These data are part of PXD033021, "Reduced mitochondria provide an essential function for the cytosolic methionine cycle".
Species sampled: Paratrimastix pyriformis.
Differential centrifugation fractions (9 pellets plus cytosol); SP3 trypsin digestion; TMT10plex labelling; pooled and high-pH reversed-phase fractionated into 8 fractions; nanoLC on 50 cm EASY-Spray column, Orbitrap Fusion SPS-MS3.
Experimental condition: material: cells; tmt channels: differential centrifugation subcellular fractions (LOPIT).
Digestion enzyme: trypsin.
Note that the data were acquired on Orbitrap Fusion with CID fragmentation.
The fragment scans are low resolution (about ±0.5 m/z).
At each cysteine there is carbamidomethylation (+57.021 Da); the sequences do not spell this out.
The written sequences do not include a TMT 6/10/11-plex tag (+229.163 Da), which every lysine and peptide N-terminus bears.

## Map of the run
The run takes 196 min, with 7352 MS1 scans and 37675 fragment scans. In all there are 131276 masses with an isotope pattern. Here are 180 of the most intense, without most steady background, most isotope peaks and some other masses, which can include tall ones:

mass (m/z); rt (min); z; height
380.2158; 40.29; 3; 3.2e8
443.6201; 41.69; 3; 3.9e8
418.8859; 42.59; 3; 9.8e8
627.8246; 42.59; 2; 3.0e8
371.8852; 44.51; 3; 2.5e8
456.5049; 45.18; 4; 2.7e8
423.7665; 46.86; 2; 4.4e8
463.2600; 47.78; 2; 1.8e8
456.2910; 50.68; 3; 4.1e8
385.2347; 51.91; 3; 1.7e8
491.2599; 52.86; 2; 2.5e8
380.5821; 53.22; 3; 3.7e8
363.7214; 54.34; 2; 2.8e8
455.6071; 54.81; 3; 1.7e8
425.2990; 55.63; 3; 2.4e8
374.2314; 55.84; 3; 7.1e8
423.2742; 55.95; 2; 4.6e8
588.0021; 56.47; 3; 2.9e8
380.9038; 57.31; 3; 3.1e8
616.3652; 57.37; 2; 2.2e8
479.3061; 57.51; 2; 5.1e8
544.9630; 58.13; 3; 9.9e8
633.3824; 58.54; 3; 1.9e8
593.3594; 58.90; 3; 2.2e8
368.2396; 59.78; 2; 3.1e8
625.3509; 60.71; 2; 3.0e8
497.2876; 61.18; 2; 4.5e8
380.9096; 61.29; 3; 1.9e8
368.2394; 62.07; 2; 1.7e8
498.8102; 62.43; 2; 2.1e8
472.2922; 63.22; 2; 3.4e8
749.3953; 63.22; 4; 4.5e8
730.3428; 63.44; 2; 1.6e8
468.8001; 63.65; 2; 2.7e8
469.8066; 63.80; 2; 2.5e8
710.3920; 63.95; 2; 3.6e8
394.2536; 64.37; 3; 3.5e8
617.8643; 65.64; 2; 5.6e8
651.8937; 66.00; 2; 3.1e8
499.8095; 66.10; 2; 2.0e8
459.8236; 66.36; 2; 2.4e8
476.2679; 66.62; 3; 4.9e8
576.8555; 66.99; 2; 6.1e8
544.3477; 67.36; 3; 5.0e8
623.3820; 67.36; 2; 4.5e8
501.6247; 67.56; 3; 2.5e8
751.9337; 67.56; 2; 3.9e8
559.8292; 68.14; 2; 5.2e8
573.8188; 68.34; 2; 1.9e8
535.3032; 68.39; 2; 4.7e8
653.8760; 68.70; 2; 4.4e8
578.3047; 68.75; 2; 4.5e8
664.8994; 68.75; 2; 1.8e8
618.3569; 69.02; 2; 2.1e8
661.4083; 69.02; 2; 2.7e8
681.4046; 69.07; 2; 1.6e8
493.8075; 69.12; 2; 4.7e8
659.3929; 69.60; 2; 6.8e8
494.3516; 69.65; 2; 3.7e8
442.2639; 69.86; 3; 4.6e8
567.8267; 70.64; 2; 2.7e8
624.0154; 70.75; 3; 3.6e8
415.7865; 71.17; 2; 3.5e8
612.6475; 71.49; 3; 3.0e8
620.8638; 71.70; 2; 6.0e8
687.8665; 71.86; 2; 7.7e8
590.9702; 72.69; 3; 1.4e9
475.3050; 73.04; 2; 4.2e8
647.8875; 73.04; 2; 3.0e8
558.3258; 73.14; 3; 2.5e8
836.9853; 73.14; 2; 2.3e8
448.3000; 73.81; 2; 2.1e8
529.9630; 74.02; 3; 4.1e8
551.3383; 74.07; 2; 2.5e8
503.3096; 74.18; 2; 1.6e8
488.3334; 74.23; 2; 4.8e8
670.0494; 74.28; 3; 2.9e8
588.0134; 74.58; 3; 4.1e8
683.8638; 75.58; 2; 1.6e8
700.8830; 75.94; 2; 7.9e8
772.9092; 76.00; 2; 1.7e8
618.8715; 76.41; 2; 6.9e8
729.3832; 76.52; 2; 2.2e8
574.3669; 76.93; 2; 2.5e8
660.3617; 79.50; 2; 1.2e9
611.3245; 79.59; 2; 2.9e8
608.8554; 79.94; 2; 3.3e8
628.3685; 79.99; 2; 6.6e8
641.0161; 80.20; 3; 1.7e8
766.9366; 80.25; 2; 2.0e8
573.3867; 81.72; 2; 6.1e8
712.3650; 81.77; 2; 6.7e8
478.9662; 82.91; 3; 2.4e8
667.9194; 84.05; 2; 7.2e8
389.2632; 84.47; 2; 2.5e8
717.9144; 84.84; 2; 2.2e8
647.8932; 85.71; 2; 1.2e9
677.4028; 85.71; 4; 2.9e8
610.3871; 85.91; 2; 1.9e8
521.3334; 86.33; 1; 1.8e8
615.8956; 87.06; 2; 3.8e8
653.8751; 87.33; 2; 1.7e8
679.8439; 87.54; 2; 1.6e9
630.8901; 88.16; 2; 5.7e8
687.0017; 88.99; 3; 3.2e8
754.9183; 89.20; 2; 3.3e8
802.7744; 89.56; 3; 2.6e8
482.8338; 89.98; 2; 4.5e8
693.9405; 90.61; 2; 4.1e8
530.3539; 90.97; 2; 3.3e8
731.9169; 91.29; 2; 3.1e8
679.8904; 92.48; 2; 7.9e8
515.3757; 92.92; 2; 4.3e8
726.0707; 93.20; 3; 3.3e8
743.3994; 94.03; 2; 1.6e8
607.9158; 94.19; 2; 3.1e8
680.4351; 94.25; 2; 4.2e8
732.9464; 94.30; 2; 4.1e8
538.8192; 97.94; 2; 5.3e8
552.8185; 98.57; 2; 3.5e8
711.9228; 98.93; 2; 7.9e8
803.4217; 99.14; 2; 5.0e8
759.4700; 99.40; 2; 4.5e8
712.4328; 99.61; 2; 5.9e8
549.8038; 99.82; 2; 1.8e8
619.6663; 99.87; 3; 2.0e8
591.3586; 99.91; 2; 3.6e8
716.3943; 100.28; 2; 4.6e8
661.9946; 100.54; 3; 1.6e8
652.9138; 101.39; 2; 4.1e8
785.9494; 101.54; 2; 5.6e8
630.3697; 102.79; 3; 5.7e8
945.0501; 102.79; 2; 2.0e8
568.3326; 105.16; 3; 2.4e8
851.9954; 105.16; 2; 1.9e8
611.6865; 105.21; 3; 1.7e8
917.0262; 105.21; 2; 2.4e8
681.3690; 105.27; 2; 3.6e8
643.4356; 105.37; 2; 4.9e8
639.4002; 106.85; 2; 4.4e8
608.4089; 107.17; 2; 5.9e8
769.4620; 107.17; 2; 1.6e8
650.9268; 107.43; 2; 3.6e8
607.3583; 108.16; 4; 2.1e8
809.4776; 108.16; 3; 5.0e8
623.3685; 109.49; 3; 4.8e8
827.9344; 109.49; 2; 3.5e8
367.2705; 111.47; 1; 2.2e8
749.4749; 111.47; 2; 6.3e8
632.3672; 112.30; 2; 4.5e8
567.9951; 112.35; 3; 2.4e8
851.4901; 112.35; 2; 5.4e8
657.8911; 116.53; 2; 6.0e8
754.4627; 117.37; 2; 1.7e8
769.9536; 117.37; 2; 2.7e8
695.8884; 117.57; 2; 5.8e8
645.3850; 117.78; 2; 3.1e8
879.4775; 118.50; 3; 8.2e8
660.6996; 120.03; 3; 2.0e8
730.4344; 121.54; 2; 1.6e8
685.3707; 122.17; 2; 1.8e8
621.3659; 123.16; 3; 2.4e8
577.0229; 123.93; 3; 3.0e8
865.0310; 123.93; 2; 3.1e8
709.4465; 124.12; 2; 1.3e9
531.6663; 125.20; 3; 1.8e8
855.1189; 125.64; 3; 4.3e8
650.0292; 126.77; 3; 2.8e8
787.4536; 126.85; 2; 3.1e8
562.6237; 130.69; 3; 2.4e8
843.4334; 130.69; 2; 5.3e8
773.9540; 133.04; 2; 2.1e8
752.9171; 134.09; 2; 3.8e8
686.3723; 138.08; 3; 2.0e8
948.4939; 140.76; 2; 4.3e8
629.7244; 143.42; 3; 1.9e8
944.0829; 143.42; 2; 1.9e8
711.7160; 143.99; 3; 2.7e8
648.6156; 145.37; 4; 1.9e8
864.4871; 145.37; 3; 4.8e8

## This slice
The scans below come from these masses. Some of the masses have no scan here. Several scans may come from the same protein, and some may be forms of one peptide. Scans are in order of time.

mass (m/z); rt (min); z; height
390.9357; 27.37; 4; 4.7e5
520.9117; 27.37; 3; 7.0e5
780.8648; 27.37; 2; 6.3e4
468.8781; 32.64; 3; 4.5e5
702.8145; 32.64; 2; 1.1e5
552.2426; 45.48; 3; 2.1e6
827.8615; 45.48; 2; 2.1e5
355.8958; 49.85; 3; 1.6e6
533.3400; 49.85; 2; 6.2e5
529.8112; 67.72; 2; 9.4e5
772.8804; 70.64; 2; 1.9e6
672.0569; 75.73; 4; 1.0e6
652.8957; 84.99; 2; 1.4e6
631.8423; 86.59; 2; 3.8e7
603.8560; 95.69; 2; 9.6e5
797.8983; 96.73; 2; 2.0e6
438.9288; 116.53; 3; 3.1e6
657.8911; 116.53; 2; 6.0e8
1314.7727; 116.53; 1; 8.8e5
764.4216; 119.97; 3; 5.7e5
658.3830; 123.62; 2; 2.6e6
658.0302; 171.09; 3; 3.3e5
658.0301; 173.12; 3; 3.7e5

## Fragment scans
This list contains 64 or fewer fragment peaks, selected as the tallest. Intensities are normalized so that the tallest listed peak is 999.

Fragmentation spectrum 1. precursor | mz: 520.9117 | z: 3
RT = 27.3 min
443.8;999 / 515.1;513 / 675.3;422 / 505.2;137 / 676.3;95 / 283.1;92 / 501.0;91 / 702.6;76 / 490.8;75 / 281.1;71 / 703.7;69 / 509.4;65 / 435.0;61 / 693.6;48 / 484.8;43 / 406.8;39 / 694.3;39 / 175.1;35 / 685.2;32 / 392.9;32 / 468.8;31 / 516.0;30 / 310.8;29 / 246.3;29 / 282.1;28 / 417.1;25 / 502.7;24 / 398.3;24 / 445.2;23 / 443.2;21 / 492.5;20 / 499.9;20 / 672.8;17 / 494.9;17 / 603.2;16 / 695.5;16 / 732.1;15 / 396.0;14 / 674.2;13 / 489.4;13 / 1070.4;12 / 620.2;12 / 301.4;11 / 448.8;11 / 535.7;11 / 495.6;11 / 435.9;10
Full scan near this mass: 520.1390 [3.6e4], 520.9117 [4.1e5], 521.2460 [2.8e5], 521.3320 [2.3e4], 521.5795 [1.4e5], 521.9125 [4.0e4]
First choice: GICDHEECRR
Reliability: 98%
Source protein: 40S ribosomal protein S15a (PAPYR_7489, A0ABQ8UJZ8)
Fragment assignments:
- 175.1: y1
- 246.3: y3++
- 310.8: y4++
- 406.8: b5++
- 443.8: y6++
- 501.0: y7++
- 515.1: prec-H2O+++
- 675.3: b4
- 676.3: b4 isotope
- 1070.4: b7

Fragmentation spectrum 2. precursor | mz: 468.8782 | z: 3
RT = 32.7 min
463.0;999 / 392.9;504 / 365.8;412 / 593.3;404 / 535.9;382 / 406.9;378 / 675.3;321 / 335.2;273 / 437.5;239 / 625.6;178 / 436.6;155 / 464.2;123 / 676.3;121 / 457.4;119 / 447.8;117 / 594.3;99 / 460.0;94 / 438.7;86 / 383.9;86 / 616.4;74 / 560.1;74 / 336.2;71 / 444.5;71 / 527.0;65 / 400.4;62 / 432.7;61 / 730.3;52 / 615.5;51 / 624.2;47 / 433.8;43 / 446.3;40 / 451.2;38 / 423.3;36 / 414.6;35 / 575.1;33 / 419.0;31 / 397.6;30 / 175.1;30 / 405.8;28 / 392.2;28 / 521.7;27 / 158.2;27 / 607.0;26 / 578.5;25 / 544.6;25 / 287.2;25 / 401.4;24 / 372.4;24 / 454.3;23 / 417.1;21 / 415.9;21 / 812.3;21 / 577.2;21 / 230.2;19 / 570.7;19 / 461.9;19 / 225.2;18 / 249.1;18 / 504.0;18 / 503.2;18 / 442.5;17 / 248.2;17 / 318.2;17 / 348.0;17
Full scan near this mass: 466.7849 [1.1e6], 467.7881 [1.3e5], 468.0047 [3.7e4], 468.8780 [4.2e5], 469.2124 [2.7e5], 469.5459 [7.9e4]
Relative to scan 1, this peptide measures about 156.10 Da lighter. Recurring here: scan 1's b4, b5++ and y1. Shifted by that mass, divided by the ion's charge: that scan's y6++ to 365.8 (y5++ here), y7++ to 423.3 (y6++ here).
First choice: GICDHEECR
Reliability: 99%
Source protein: 40S ribosomal protein S15a (PAPYR_7489, A0ABQ8UJZ8)
Fragment assignments:
- 175.1: y1
- 287.2: b1
- 335.2: y2
- 365.8: y5++
- 400.4: b2
- 401.4: b2 isotope
- 406.9: b5++
- 423.3: y6++
- 463.0: prec-H2O+++
- 464.2: y3
- 535.9: b7++
- 593.3: y4
- 594.3: y4 isotope
- 675.3: b4
- 676.3: b4 isotope
- 730.3: y5

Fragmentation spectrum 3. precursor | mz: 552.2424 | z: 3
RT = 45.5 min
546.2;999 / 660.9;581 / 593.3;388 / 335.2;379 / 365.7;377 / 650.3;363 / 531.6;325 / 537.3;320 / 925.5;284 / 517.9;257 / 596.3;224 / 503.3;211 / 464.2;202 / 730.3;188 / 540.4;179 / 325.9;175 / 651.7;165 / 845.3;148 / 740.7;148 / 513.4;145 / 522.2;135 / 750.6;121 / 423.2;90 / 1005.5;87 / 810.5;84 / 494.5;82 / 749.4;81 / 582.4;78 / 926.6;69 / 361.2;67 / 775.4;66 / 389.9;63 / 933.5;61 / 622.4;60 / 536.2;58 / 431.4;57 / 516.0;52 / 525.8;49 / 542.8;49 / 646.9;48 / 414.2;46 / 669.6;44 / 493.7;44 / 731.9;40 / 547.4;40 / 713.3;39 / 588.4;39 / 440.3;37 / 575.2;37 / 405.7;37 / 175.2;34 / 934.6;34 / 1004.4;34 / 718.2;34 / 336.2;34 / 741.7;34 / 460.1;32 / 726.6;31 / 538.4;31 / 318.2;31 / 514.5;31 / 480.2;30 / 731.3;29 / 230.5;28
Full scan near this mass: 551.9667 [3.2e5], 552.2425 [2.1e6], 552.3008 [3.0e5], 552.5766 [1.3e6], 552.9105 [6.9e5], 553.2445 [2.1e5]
Compared with scan 2, the neutral mass is about 250.09 Da heavier. Shared peaks include that scan's y1, y2, y3, y4, y5, y5++ and y6++. Moved by the same mass, divided by the ion's charge: that scan's b1 to 537.3 (b3 here), b2 to 650.3 (b4 here), b4 to 925.5 (b6 here), b5++ to 531.6 (b7++ here), b7++ to 660.9 (b9++ here).
First choice: SYGICDHEECR
Reliability: 99%
Source protein: 40S ribosomal protein S15a (PAPYR_7489, A0ABQ8UJZ8)
Fragment assignments:
- 175.2: y1
- 325.9: b4++
- 335.2: y2
- 365.7: y5++
- 405.7: b5++
- 423.2: y6++
- 464.2: y3
- 480.2: b2
- 503.3: y7++
- 531.6: b7++
- 537.3: b3
- 538.4: b3 isotope
- 546.2: prec-H2O+++
- 588.4: y9++
- 593.3: y4
- 596.3: b8++
- 622.4: a4
- 650.3: b4
- 660.9: b9++
- 713.3: y5-NH3
- 730.3: y5
- 731.3: y5 isotope
- 740.7: b10++
- 810.5: b5
- 845.3: y6
- 925.5: b6
- 926.6: b6 isotope

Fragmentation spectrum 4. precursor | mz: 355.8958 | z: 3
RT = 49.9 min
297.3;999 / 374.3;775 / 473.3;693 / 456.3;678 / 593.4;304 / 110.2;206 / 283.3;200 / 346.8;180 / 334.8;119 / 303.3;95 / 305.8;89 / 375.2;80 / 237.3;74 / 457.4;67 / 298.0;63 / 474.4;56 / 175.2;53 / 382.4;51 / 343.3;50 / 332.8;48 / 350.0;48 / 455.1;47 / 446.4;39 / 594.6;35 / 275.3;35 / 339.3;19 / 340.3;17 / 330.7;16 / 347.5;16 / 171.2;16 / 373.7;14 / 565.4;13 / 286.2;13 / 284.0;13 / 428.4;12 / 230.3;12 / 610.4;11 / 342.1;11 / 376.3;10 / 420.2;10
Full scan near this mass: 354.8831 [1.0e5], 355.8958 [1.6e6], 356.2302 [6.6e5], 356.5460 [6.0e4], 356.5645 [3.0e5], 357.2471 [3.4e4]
First choice: ILHVAQR
Reliability: 99%
Source protein: SWI/SNF chromatin-remodeling complex subunit snf22 (PAPYR_3958, A0ABQ8UT29)
Fragment assignments:
- 110.2: H immonium
- 175.2: y1
- 237.3: y4++
- 297.3: b3++
- 303.3: y2
- 305.8: y5++
- 343.3: b1
- 346.8: b4++
- 350.0: prec-H2O+++
- 374.3: y3
- 375.2: y3 isotope
- 382.4: b5++
- 446.4: b6++
- 456.3: b2
- 457.4: b2 isotope
- 473.3: y4
- 474.4: y4 isotope
- 593.4: b3
- 594.6: b3 isotope
- 610.4: y5

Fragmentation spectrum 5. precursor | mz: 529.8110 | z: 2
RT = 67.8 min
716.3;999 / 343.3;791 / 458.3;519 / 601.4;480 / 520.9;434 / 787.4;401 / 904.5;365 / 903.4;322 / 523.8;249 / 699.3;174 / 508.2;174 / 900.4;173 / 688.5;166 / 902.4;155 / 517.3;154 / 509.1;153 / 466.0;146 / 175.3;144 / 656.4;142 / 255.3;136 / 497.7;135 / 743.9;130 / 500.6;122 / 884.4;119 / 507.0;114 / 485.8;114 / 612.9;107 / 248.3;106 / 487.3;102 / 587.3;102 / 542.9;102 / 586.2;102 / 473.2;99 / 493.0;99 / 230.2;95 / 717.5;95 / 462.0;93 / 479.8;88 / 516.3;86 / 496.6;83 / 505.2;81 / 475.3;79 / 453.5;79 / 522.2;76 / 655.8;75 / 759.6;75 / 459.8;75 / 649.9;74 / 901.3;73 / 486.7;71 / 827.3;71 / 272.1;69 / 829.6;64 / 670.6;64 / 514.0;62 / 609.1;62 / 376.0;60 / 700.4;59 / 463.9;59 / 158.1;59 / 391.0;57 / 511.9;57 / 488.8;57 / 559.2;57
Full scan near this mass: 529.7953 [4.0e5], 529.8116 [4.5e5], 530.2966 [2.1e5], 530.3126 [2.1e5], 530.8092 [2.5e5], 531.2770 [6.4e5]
First choice: LDGAIGAGR
Reliability: 65%
Source protein: SWI/SNF chromatin-remodeling complex subunit snf22 (PAPYR_3958, A0ABQ8UT29), if the peptide is right
Fragment assignments:
- 158.1: y1-NH3
- 175.3: y1
- 343.3: b1
- 458.3: b2
- 473.2: y5
- 487.3: a3
- 520.9: prec-H2O++
- 601.4: y7
- 699.3: y8-NH3 or b5
- 716.3: y8
- 717.5: y8 isotope
- 884.4: b8

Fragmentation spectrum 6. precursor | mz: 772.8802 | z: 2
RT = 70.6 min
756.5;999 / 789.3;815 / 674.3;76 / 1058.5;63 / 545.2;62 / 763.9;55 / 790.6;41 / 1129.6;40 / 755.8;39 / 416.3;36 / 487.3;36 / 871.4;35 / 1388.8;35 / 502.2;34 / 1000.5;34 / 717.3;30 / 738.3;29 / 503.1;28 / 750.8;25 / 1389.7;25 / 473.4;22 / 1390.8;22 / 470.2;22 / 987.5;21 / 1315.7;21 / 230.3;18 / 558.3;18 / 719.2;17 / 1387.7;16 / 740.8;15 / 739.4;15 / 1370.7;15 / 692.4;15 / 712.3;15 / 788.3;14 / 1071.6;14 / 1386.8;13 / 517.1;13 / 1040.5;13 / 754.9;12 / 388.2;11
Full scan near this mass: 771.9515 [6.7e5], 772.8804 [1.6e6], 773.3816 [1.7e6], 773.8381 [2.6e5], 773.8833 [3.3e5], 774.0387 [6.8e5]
First choice: WEEDPTAPSGAR
Reliability: 99%
Source protein: D-alanine--D-alanine ligase (PAPYR_2250, A0ABQ8US99)
Fragment assignments:
- 416.3: b1
- 470.2: y5-NH3
- 487.3: y5
- 545.2: b2
- 674.3: b3
- 738.3: y8-H2O
- 756.5: y8
- 763.9: prec-H2O++
- 789.3: b4
- 871.4: y9
- 987.5: b6
- 1000.5: y10
- 1040.5: b7-H2O
- 1058.5: b7
- 1129.6: y11
- 1370.7: b11

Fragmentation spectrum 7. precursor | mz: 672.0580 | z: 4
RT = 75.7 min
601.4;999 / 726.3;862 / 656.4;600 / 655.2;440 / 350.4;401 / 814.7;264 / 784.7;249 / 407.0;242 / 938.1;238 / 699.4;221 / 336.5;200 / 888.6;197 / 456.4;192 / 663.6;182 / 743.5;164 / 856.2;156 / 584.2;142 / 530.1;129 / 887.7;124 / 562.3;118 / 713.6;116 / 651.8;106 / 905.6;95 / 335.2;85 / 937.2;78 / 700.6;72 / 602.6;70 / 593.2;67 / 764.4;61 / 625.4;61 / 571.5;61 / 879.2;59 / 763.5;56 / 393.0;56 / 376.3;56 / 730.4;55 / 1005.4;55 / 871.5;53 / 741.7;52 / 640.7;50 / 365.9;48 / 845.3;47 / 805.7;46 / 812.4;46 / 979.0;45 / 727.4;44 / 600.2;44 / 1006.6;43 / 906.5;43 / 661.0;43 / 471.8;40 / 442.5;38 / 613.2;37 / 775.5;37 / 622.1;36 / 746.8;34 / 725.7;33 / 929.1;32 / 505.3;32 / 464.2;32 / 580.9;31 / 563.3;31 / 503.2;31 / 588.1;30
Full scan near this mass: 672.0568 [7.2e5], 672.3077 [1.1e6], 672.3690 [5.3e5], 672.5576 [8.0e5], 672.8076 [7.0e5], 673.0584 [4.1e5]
Relative to scan 3, this peptide measures about 1030.50 Da heavier. Recurring here: that scan's y2, y3, y4, y5 and y6.
First choice: QFGHIVM(+15.99)TTSYGICDHEECR
Reliability: 99%
Source protein: 40S ribosomal protein S15a (PAPYR_7489, A0ABQ8UJZ8)
Fragment assignments:
- 335.2: y2
- 350.4: b4++
- 407.0: b5++
- 456.4: b6++
- 464.2: y3
- 505.3: b2
- 530.1: b7++
- 562.3: b3
- 563.3: b3 isotope
- 593.2: y4
- 699.4: b4
- 713.6: y11++
- 730.4: y5
- 784.7: b12++ or b18+++
- 812.4: b5
- 814.7: y13++
- 845.3: y6
- 887.7: y14++
- 1005.4: y7

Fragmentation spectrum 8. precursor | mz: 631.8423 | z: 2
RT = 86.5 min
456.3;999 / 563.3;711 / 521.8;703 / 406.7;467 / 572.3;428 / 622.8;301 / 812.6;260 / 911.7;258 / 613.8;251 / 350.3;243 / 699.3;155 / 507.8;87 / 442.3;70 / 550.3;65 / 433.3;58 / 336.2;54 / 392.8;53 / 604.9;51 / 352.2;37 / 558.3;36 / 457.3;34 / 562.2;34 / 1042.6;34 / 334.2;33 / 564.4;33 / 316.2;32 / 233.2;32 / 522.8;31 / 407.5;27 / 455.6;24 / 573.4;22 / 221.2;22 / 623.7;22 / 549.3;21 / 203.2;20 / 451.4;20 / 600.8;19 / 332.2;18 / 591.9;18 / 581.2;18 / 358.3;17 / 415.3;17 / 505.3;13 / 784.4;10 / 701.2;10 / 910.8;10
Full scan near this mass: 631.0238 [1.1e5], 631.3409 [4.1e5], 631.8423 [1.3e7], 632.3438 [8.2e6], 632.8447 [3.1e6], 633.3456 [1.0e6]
Compared with scan 7, this peptide measures about 1422.53 Da lighter. Shared peaks include that scan's b2, b4, b4++, b5, b5++ and b6++.
First choice: QFGHIVMTT
Reliability: 99%
Source protein: 40S ribosomal protein S15a (PAPYR_7489, A0ABQ8UJZ8)
Fragment assignments:
- 203.2: y2-H2O
- 221.2: y2
- 334.2: y3-H2O
- 350.3: b4++
- 352.2: y3
- 358.3: b1
- 406.7: b5++
- 433.3: y4-H2O
- 451.4: y4
- 456.3: b6++
- 505.3: b2
- 521.8: b7++
- 572.3: b8++
- 622.8: prec-H2O++
- 699.3: b4
- 812.6: b5
- 911.7: b6
- 1042.6: b7

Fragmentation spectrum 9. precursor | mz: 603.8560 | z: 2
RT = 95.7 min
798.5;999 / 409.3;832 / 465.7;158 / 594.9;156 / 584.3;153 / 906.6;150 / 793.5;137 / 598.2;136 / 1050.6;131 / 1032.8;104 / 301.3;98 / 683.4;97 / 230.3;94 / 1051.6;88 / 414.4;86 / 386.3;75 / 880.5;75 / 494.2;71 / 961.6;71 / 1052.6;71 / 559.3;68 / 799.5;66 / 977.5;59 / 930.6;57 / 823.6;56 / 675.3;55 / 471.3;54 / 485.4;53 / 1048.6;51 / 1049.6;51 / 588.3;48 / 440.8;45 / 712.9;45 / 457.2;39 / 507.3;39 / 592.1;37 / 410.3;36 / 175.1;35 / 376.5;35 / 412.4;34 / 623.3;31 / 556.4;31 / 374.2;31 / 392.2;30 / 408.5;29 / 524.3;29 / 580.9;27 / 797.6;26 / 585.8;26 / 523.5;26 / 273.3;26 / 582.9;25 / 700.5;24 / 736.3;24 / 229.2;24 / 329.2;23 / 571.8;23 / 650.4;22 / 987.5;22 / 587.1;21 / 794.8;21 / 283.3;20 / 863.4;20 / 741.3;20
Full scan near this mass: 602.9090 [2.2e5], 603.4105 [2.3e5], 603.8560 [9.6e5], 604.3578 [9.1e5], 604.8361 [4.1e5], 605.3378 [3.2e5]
First choice: ALGLVDYAR
Reliability: 99%
Source protein: D-alanine--D-alanine ligase (PAPYR_2250, A0ABQ8US99)
Fragment assignments:
- 175.1: y1
- 229.2: y2-NH3
- 273.3: a1
- 301.3: b1
- 409.3: y3
- 410.3: y3 isotope
- 414.4: b2
- 471.3: b3
- 507.3: y4-NH3
- 524.3: y4
- 556.4: a4
- 584.3: b4
- 594.9: prec-H2O++
- 793.5: y7
- 798.5: b6
- 799.5: b6 isotope
- 906.6: y8
- 961.6: b7
- 1032.8: b8

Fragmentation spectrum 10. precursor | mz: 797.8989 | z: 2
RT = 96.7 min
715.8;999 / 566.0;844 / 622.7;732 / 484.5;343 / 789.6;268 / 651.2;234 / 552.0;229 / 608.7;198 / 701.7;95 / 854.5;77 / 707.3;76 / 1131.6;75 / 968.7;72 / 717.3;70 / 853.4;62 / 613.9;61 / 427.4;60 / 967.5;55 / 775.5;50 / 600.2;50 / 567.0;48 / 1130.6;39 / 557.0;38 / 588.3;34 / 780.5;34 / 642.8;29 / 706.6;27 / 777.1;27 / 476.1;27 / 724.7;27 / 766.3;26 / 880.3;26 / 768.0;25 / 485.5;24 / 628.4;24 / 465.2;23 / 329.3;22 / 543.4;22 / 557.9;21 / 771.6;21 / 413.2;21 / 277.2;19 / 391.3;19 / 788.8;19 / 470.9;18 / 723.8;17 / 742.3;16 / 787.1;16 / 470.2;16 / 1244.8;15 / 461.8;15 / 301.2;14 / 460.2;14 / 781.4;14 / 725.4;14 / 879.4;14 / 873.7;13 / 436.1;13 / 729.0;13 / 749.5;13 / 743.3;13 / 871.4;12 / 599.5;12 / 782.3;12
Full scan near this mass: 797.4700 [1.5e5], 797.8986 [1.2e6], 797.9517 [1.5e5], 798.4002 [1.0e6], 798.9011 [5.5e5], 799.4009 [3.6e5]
First choice: VMQQHNYIGEF
Reliability: 99%
Source protein: 40S ribosomal protein S15a (PAPYR_7489, A0ABQ8UJZ8)
Fragment assignments:
- 329.3: b1
- 465.2: y4
- 484.5: b6++
- 566.0: b7++
- 588.3: b3
- 622.7: b8++
- 628.4: y5
- 651.2: b9++
- 715.8: b10++
- 853.4: b5
- 967.5: b6
- 1130.6: b7

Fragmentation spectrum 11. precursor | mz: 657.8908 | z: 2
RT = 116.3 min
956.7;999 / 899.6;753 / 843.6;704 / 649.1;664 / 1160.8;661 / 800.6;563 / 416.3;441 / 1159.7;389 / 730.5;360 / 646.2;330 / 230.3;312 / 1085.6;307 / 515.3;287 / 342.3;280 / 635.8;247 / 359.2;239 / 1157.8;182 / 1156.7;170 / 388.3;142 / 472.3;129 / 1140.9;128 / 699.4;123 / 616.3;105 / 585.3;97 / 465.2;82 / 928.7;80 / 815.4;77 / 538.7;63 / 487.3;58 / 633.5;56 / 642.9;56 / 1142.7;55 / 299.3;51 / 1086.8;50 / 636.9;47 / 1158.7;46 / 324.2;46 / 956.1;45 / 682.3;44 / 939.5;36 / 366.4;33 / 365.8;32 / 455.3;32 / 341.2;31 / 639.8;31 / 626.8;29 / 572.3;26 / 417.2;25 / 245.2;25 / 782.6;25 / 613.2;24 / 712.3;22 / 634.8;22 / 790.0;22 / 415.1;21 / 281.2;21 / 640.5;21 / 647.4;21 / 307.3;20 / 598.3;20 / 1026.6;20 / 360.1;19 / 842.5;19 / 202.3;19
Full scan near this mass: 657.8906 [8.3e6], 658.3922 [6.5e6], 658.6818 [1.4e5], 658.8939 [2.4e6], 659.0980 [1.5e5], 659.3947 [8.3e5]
First choice: WVTNLLPSR
Reliability: 99%
Source protein: 40S ribosomal protein S15a (PAPYR_7489, A0ABQ8UJZ8)
Fragment assignments:
- 245.2: y2-NH3
- 342.3: y3-NH3
- 359.2: y3
- 360.1: y3 isotope
- 388.3: a1
- 416.3: b1
- 417.2: b1 isotope
- 455.3: y4-NH3
- 472.3: y4
- 487.3: a2
- 515.3: b2
- 585.3: y5
- 598.3: b3-H2O
- 616.3: b3
- 649.1: prec-H2O++
- 699.4: y6
- 712.3: b4-H2O
- 730.5: b4
- 782.6: y7-H2O
- 800.6: y7
- 843.6: b5
- 899.6: y8
- 928.7: a6
- 939.5: b6-NH3
- 956.7: b6
- 1140.9: b8

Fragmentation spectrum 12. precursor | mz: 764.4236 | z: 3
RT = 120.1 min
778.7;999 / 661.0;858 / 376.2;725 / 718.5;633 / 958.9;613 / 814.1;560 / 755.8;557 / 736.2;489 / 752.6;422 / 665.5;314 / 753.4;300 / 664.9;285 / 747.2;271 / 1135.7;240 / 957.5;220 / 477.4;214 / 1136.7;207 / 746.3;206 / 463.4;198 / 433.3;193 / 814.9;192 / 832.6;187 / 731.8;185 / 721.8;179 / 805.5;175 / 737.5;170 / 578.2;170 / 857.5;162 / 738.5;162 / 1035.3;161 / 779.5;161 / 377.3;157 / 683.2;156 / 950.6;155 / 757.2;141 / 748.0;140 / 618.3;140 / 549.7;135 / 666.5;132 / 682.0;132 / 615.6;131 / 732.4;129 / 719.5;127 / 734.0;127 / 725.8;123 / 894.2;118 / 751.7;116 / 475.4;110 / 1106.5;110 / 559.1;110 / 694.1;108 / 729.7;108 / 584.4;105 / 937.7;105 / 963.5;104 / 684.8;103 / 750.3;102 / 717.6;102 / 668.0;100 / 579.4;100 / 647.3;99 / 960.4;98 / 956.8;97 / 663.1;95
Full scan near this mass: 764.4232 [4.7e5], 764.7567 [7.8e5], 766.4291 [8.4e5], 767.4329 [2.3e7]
First choice: QLLSENSDIVNLASDSK
Reliability: 99%
Source protein: SWI/SNF chromatin-remodeling complex subunit snf22 (PAPYR_3958, A0ABQ8UT29)
Fragment assignments:
- 376.2: y1
- 377.3: y1 isotope
- 463.4: y2
- 559.1: b8++
- 578.2: y3
- 584.4: b3
- 615.6: b9++
- 647.3: y4-H2O
- 664.9: b10++
- 665.5: y4
- 666.5: y4 isotope
- 721.8: b11++
- 736.2: y5
- 746.3: y12++
- 778.7: b12++
- 814.1: b13++
- 857.5: b14++
- 958.9: b16++
- 963.5: y7

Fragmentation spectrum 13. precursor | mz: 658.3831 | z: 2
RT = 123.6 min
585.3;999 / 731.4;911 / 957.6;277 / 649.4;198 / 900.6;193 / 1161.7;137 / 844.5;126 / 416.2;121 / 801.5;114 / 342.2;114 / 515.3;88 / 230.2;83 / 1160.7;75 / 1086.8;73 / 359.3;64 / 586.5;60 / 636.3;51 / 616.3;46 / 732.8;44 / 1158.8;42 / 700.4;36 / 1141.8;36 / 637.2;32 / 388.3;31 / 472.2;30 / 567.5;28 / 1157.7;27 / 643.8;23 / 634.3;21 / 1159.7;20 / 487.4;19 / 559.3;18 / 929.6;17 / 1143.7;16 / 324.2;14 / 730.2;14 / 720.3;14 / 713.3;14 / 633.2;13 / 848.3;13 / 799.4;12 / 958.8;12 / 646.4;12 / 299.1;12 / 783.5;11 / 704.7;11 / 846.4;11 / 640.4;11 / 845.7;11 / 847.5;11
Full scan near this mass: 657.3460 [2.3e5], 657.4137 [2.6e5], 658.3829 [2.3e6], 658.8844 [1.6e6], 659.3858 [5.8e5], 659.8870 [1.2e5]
Against scan 11, the neutral mass is about 0.98 Da heavier. Shared peaks include scan 11's b1, b2, b3, y3, y4 and y5.
First choice: WVTN(+0.98)LLPSR
Reliability: 99%
Source protein: 40S ribosomal protein S15a (PAPYR_7489, A0ABQ8UJZ8)
Fragment assignments:
- 359.3: y3
- 388.3: a1
- 416.2: b1
- 472.2: y4
- 515.3: b2
- 567.5: y5-H2O
- 585.3: y5
- 586.5: y5 isotope
- 616.3: b3
- 649.4: prec-H2O++
- 700.4: y6
- 731.4: b4
- 801.5: y7
- 844.5: b5
- 845.7: b5 isotope
- 900.6: y8
- 957.6: b6
- 958.8: b6 isotope
- 1141.8: b8

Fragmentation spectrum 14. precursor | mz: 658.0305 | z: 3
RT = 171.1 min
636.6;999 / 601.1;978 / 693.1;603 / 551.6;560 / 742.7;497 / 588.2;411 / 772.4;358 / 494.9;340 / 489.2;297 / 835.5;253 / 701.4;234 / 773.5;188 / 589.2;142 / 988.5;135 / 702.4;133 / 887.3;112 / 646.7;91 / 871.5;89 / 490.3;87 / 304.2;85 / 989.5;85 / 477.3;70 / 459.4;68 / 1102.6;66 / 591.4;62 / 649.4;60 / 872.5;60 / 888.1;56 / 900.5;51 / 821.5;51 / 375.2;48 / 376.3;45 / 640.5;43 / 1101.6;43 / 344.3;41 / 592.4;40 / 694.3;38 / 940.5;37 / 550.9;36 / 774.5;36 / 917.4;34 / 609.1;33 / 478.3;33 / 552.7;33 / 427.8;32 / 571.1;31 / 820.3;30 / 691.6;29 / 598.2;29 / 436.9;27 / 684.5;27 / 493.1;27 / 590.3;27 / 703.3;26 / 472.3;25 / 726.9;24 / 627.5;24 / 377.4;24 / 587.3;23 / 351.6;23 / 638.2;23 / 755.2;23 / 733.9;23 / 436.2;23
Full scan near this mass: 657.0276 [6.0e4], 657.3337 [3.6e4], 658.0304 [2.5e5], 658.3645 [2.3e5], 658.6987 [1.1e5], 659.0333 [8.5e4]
First choice: MNVLN(+0.98)DALVAIVNAER
Reliability: 60%
Not ruled out: MN(+0.98)VLNDALVAIVNAER, 35%
The doubt is over which residue is modified.
Source protein: 40S ribosomal protein S15a (PAPYR_7489, A0ABQ8UJZ8)
Fragment assignments, assuming the first:
- 304.2: y2
- 375.2: y3
- 436.2: y8++
- 489.2: y4
- 490.3: y4 isotope
- 494.9: b7++
- 551.6: b8++
- 588.2: y5
- 589.2: y5 isotope
- 601.1: b9++
- 636.6: b10++
- 693.1: b11++
- 701.4: y6
- 702.4: y6 isotope
- 742.7: b12++
- 772.4: y7
- 773.5: y7 isotope
- 835.5: b14++
- 871.5: y8
- 872.5: y8 isotope
- 900.5: b6-NH3
- 917.4: b6
- 988.5: b7
- 989.5: b7 isotope
- 1101.6: b8

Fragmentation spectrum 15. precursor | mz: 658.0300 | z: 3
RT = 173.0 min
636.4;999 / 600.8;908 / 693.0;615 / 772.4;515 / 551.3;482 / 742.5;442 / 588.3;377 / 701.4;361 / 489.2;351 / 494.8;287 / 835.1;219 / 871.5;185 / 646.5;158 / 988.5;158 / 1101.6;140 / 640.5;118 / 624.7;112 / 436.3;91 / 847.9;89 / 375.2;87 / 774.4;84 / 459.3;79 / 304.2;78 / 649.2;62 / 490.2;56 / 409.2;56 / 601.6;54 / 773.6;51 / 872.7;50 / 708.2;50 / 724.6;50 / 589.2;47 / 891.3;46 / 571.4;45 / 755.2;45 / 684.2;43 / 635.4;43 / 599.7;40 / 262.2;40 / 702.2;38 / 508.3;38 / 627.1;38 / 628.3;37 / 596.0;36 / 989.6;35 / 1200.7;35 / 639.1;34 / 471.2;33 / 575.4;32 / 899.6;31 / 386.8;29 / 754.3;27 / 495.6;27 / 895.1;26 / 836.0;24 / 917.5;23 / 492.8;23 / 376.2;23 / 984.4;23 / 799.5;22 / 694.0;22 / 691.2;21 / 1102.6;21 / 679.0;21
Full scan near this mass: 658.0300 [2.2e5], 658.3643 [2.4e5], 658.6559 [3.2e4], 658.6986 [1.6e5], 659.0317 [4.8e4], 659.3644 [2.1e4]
First choice: MN(+0.98)VLNDALVAIVNAER
Reliability: 75%
Not ruled out: MNVLN(+0.98)DALVAIVNAER, 15%
The doubt is over which residue is modified.
Source protein: 40S ribosomal protein S15a (PAPYR_7489, A0ABQ8UJZ8)
Fragment assignments, assuming the first:
- 304.2: y2
- 375.2: y3
- 376.2: y3 isotope
- 386.8: y7++
- 436.3: y8++
- 489.2: y4
- 490.2: y4 isotope
- 492.8: y9++
- 494.8: b7++
- 551.3: b8++
- 575.4: b3
- 588.3: y5
- 589.2: y5 isotope
- 600.8: b9++
- 636.4: b10++
- 693.0: b11++
- 701.4: y6
- 702.2: y6 isotope
- 742.5: b12++
- 772.4: y7
- 773.6: y7 isotope
- 774.4: a5
- 799.5: b13++
- 835.1: b14++
- 871.5: y8
- 917.5: b6
- 988.5: b7
- 989.6: b7 isotope
- 1101.6: b8
- 1102.6: b8 isotope
- 1200.7: b9

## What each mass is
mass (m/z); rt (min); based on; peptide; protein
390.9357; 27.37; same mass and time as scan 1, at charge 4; GICDHEECRR; 40S ribosomal protein S15a (A0ABQ8UJZ8)
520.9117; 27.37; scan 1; GICDHEECRR; 40S ribosomal protein S15a (A0ABQ8UJZ8)
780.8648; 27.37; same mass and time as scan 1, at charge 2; GICDHEECRR; 40S ribosomal protein S15a (A0ABQ8UJZ8)
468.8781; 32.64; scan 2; GICDHEECR; 40S ribosomal protein S15a (A0ABQ8UJZ8)
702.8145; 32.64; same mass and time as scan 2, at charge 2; GICDHEECR; 40S ribosomal protein S15a (A0ABQ8UJZ8)
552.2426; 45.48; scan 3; SYGICDHEECR; 40S ribosomal protein S15a (A0ABQ8UJZ8)
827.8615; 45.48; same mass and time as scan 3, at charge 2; SYGICDHEECR; 40S ribosomal protein S15a (A0ABQ8UJZ8)
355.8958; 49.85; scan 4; ILHVAQR; SWI/SNF chromatin-remodeling complex subunit snf22 (A0ABQ8UT29)
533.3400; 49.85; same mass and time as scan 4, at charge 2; ILHVAQR; SWI/SNF chromatin-remodeling complex subunit snf22 (A0ABQ8UT29)
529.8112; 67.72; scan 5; LDGAIGAGR (uncertain); SWI/SNF chromatin-remodeling complex subunit snf22 (A0ABQ8UT29), if the peptide is right
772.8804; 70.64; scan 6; WEEDPTAPSGAR; D-alanine--D-alanine ligase (A0ABQ8US99)
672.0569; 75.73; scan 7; QFGHIVM(+15.99)TTSYGICDHEECR; 40S ribosomal protein S15a (A0ABQ8UJZ8)
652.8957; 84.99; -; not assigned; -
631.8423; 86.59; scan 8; QFGHIVMTT; 40S ribosomal protein S15a (A0ABQ8UJZ8)
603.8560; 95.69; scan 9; ALGLVDYAR; D-alanine--D-alanine ligase (A0ABQ8US99)
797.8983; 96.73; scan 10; VMQQHNYIGEF; 40S ribosomal protein S15a (A0ABQ8UJZ8)
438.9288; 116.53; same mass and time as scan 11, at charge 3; WVTNLLPSR; 40S ribosomal protein S15a (A0ABQ8UJZ8)
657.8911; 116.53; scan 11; WVTNLLPSR; 40S ribosomal protein S15a (A0ABQ8UJZ8)
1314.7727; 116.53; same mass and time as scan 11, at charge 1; WVTNLLPSR; 40S ribosomal protein S15a (A0ABQ8UJZ8)
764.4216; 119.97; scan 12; QLLSENSDIVNLASDSK; SWI/SNF chromatin-remodeling complex subunit snf22 (A0ABQ8UT29)
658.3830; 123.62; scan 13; WVTN(+0.98)LLPSR; 40S ribosomal protein S15a (A0ABQ8UJZ8)
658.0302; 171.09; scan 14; MNVLN(+0.98)DALVAIVNAER (site uncertain); 40S ribosomal protein S15a (A0ABQ8UJZ8)
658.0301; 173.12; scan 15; MN(+0.98)VLNDALVAIVNAER (site uncertain); 40S ribosomal protein S15a (A0ABQ8UJZ8)

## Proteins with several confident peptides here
- Scans 1, 2, 3, 7, 8, 10, 11, 13, 14 and 15: 8 peptides of 40S ribosomal protein S15a (PAPYR_7489, A0ABQ8UJZ8). These scans cover residues 4-19, 40-50 and 89-118 of its 130 residues.
- Scans 4 and 12: 2 peptides of SWI/SNF chromatin-remodeling complex subunit snf22 (PAPYR_3958, A0ABQ8UT29). These scans cover residues 823-839 and 1121-1127 of its 2025 residues. Scan 5 may belong here too.
- Scans 6 and 9: 2 peptides of D-alanine--D-alanine ligase (PAPYR_2250, A0ABQ8US99). These scans cover residues 248-259 and 330-338 of its 429 residues.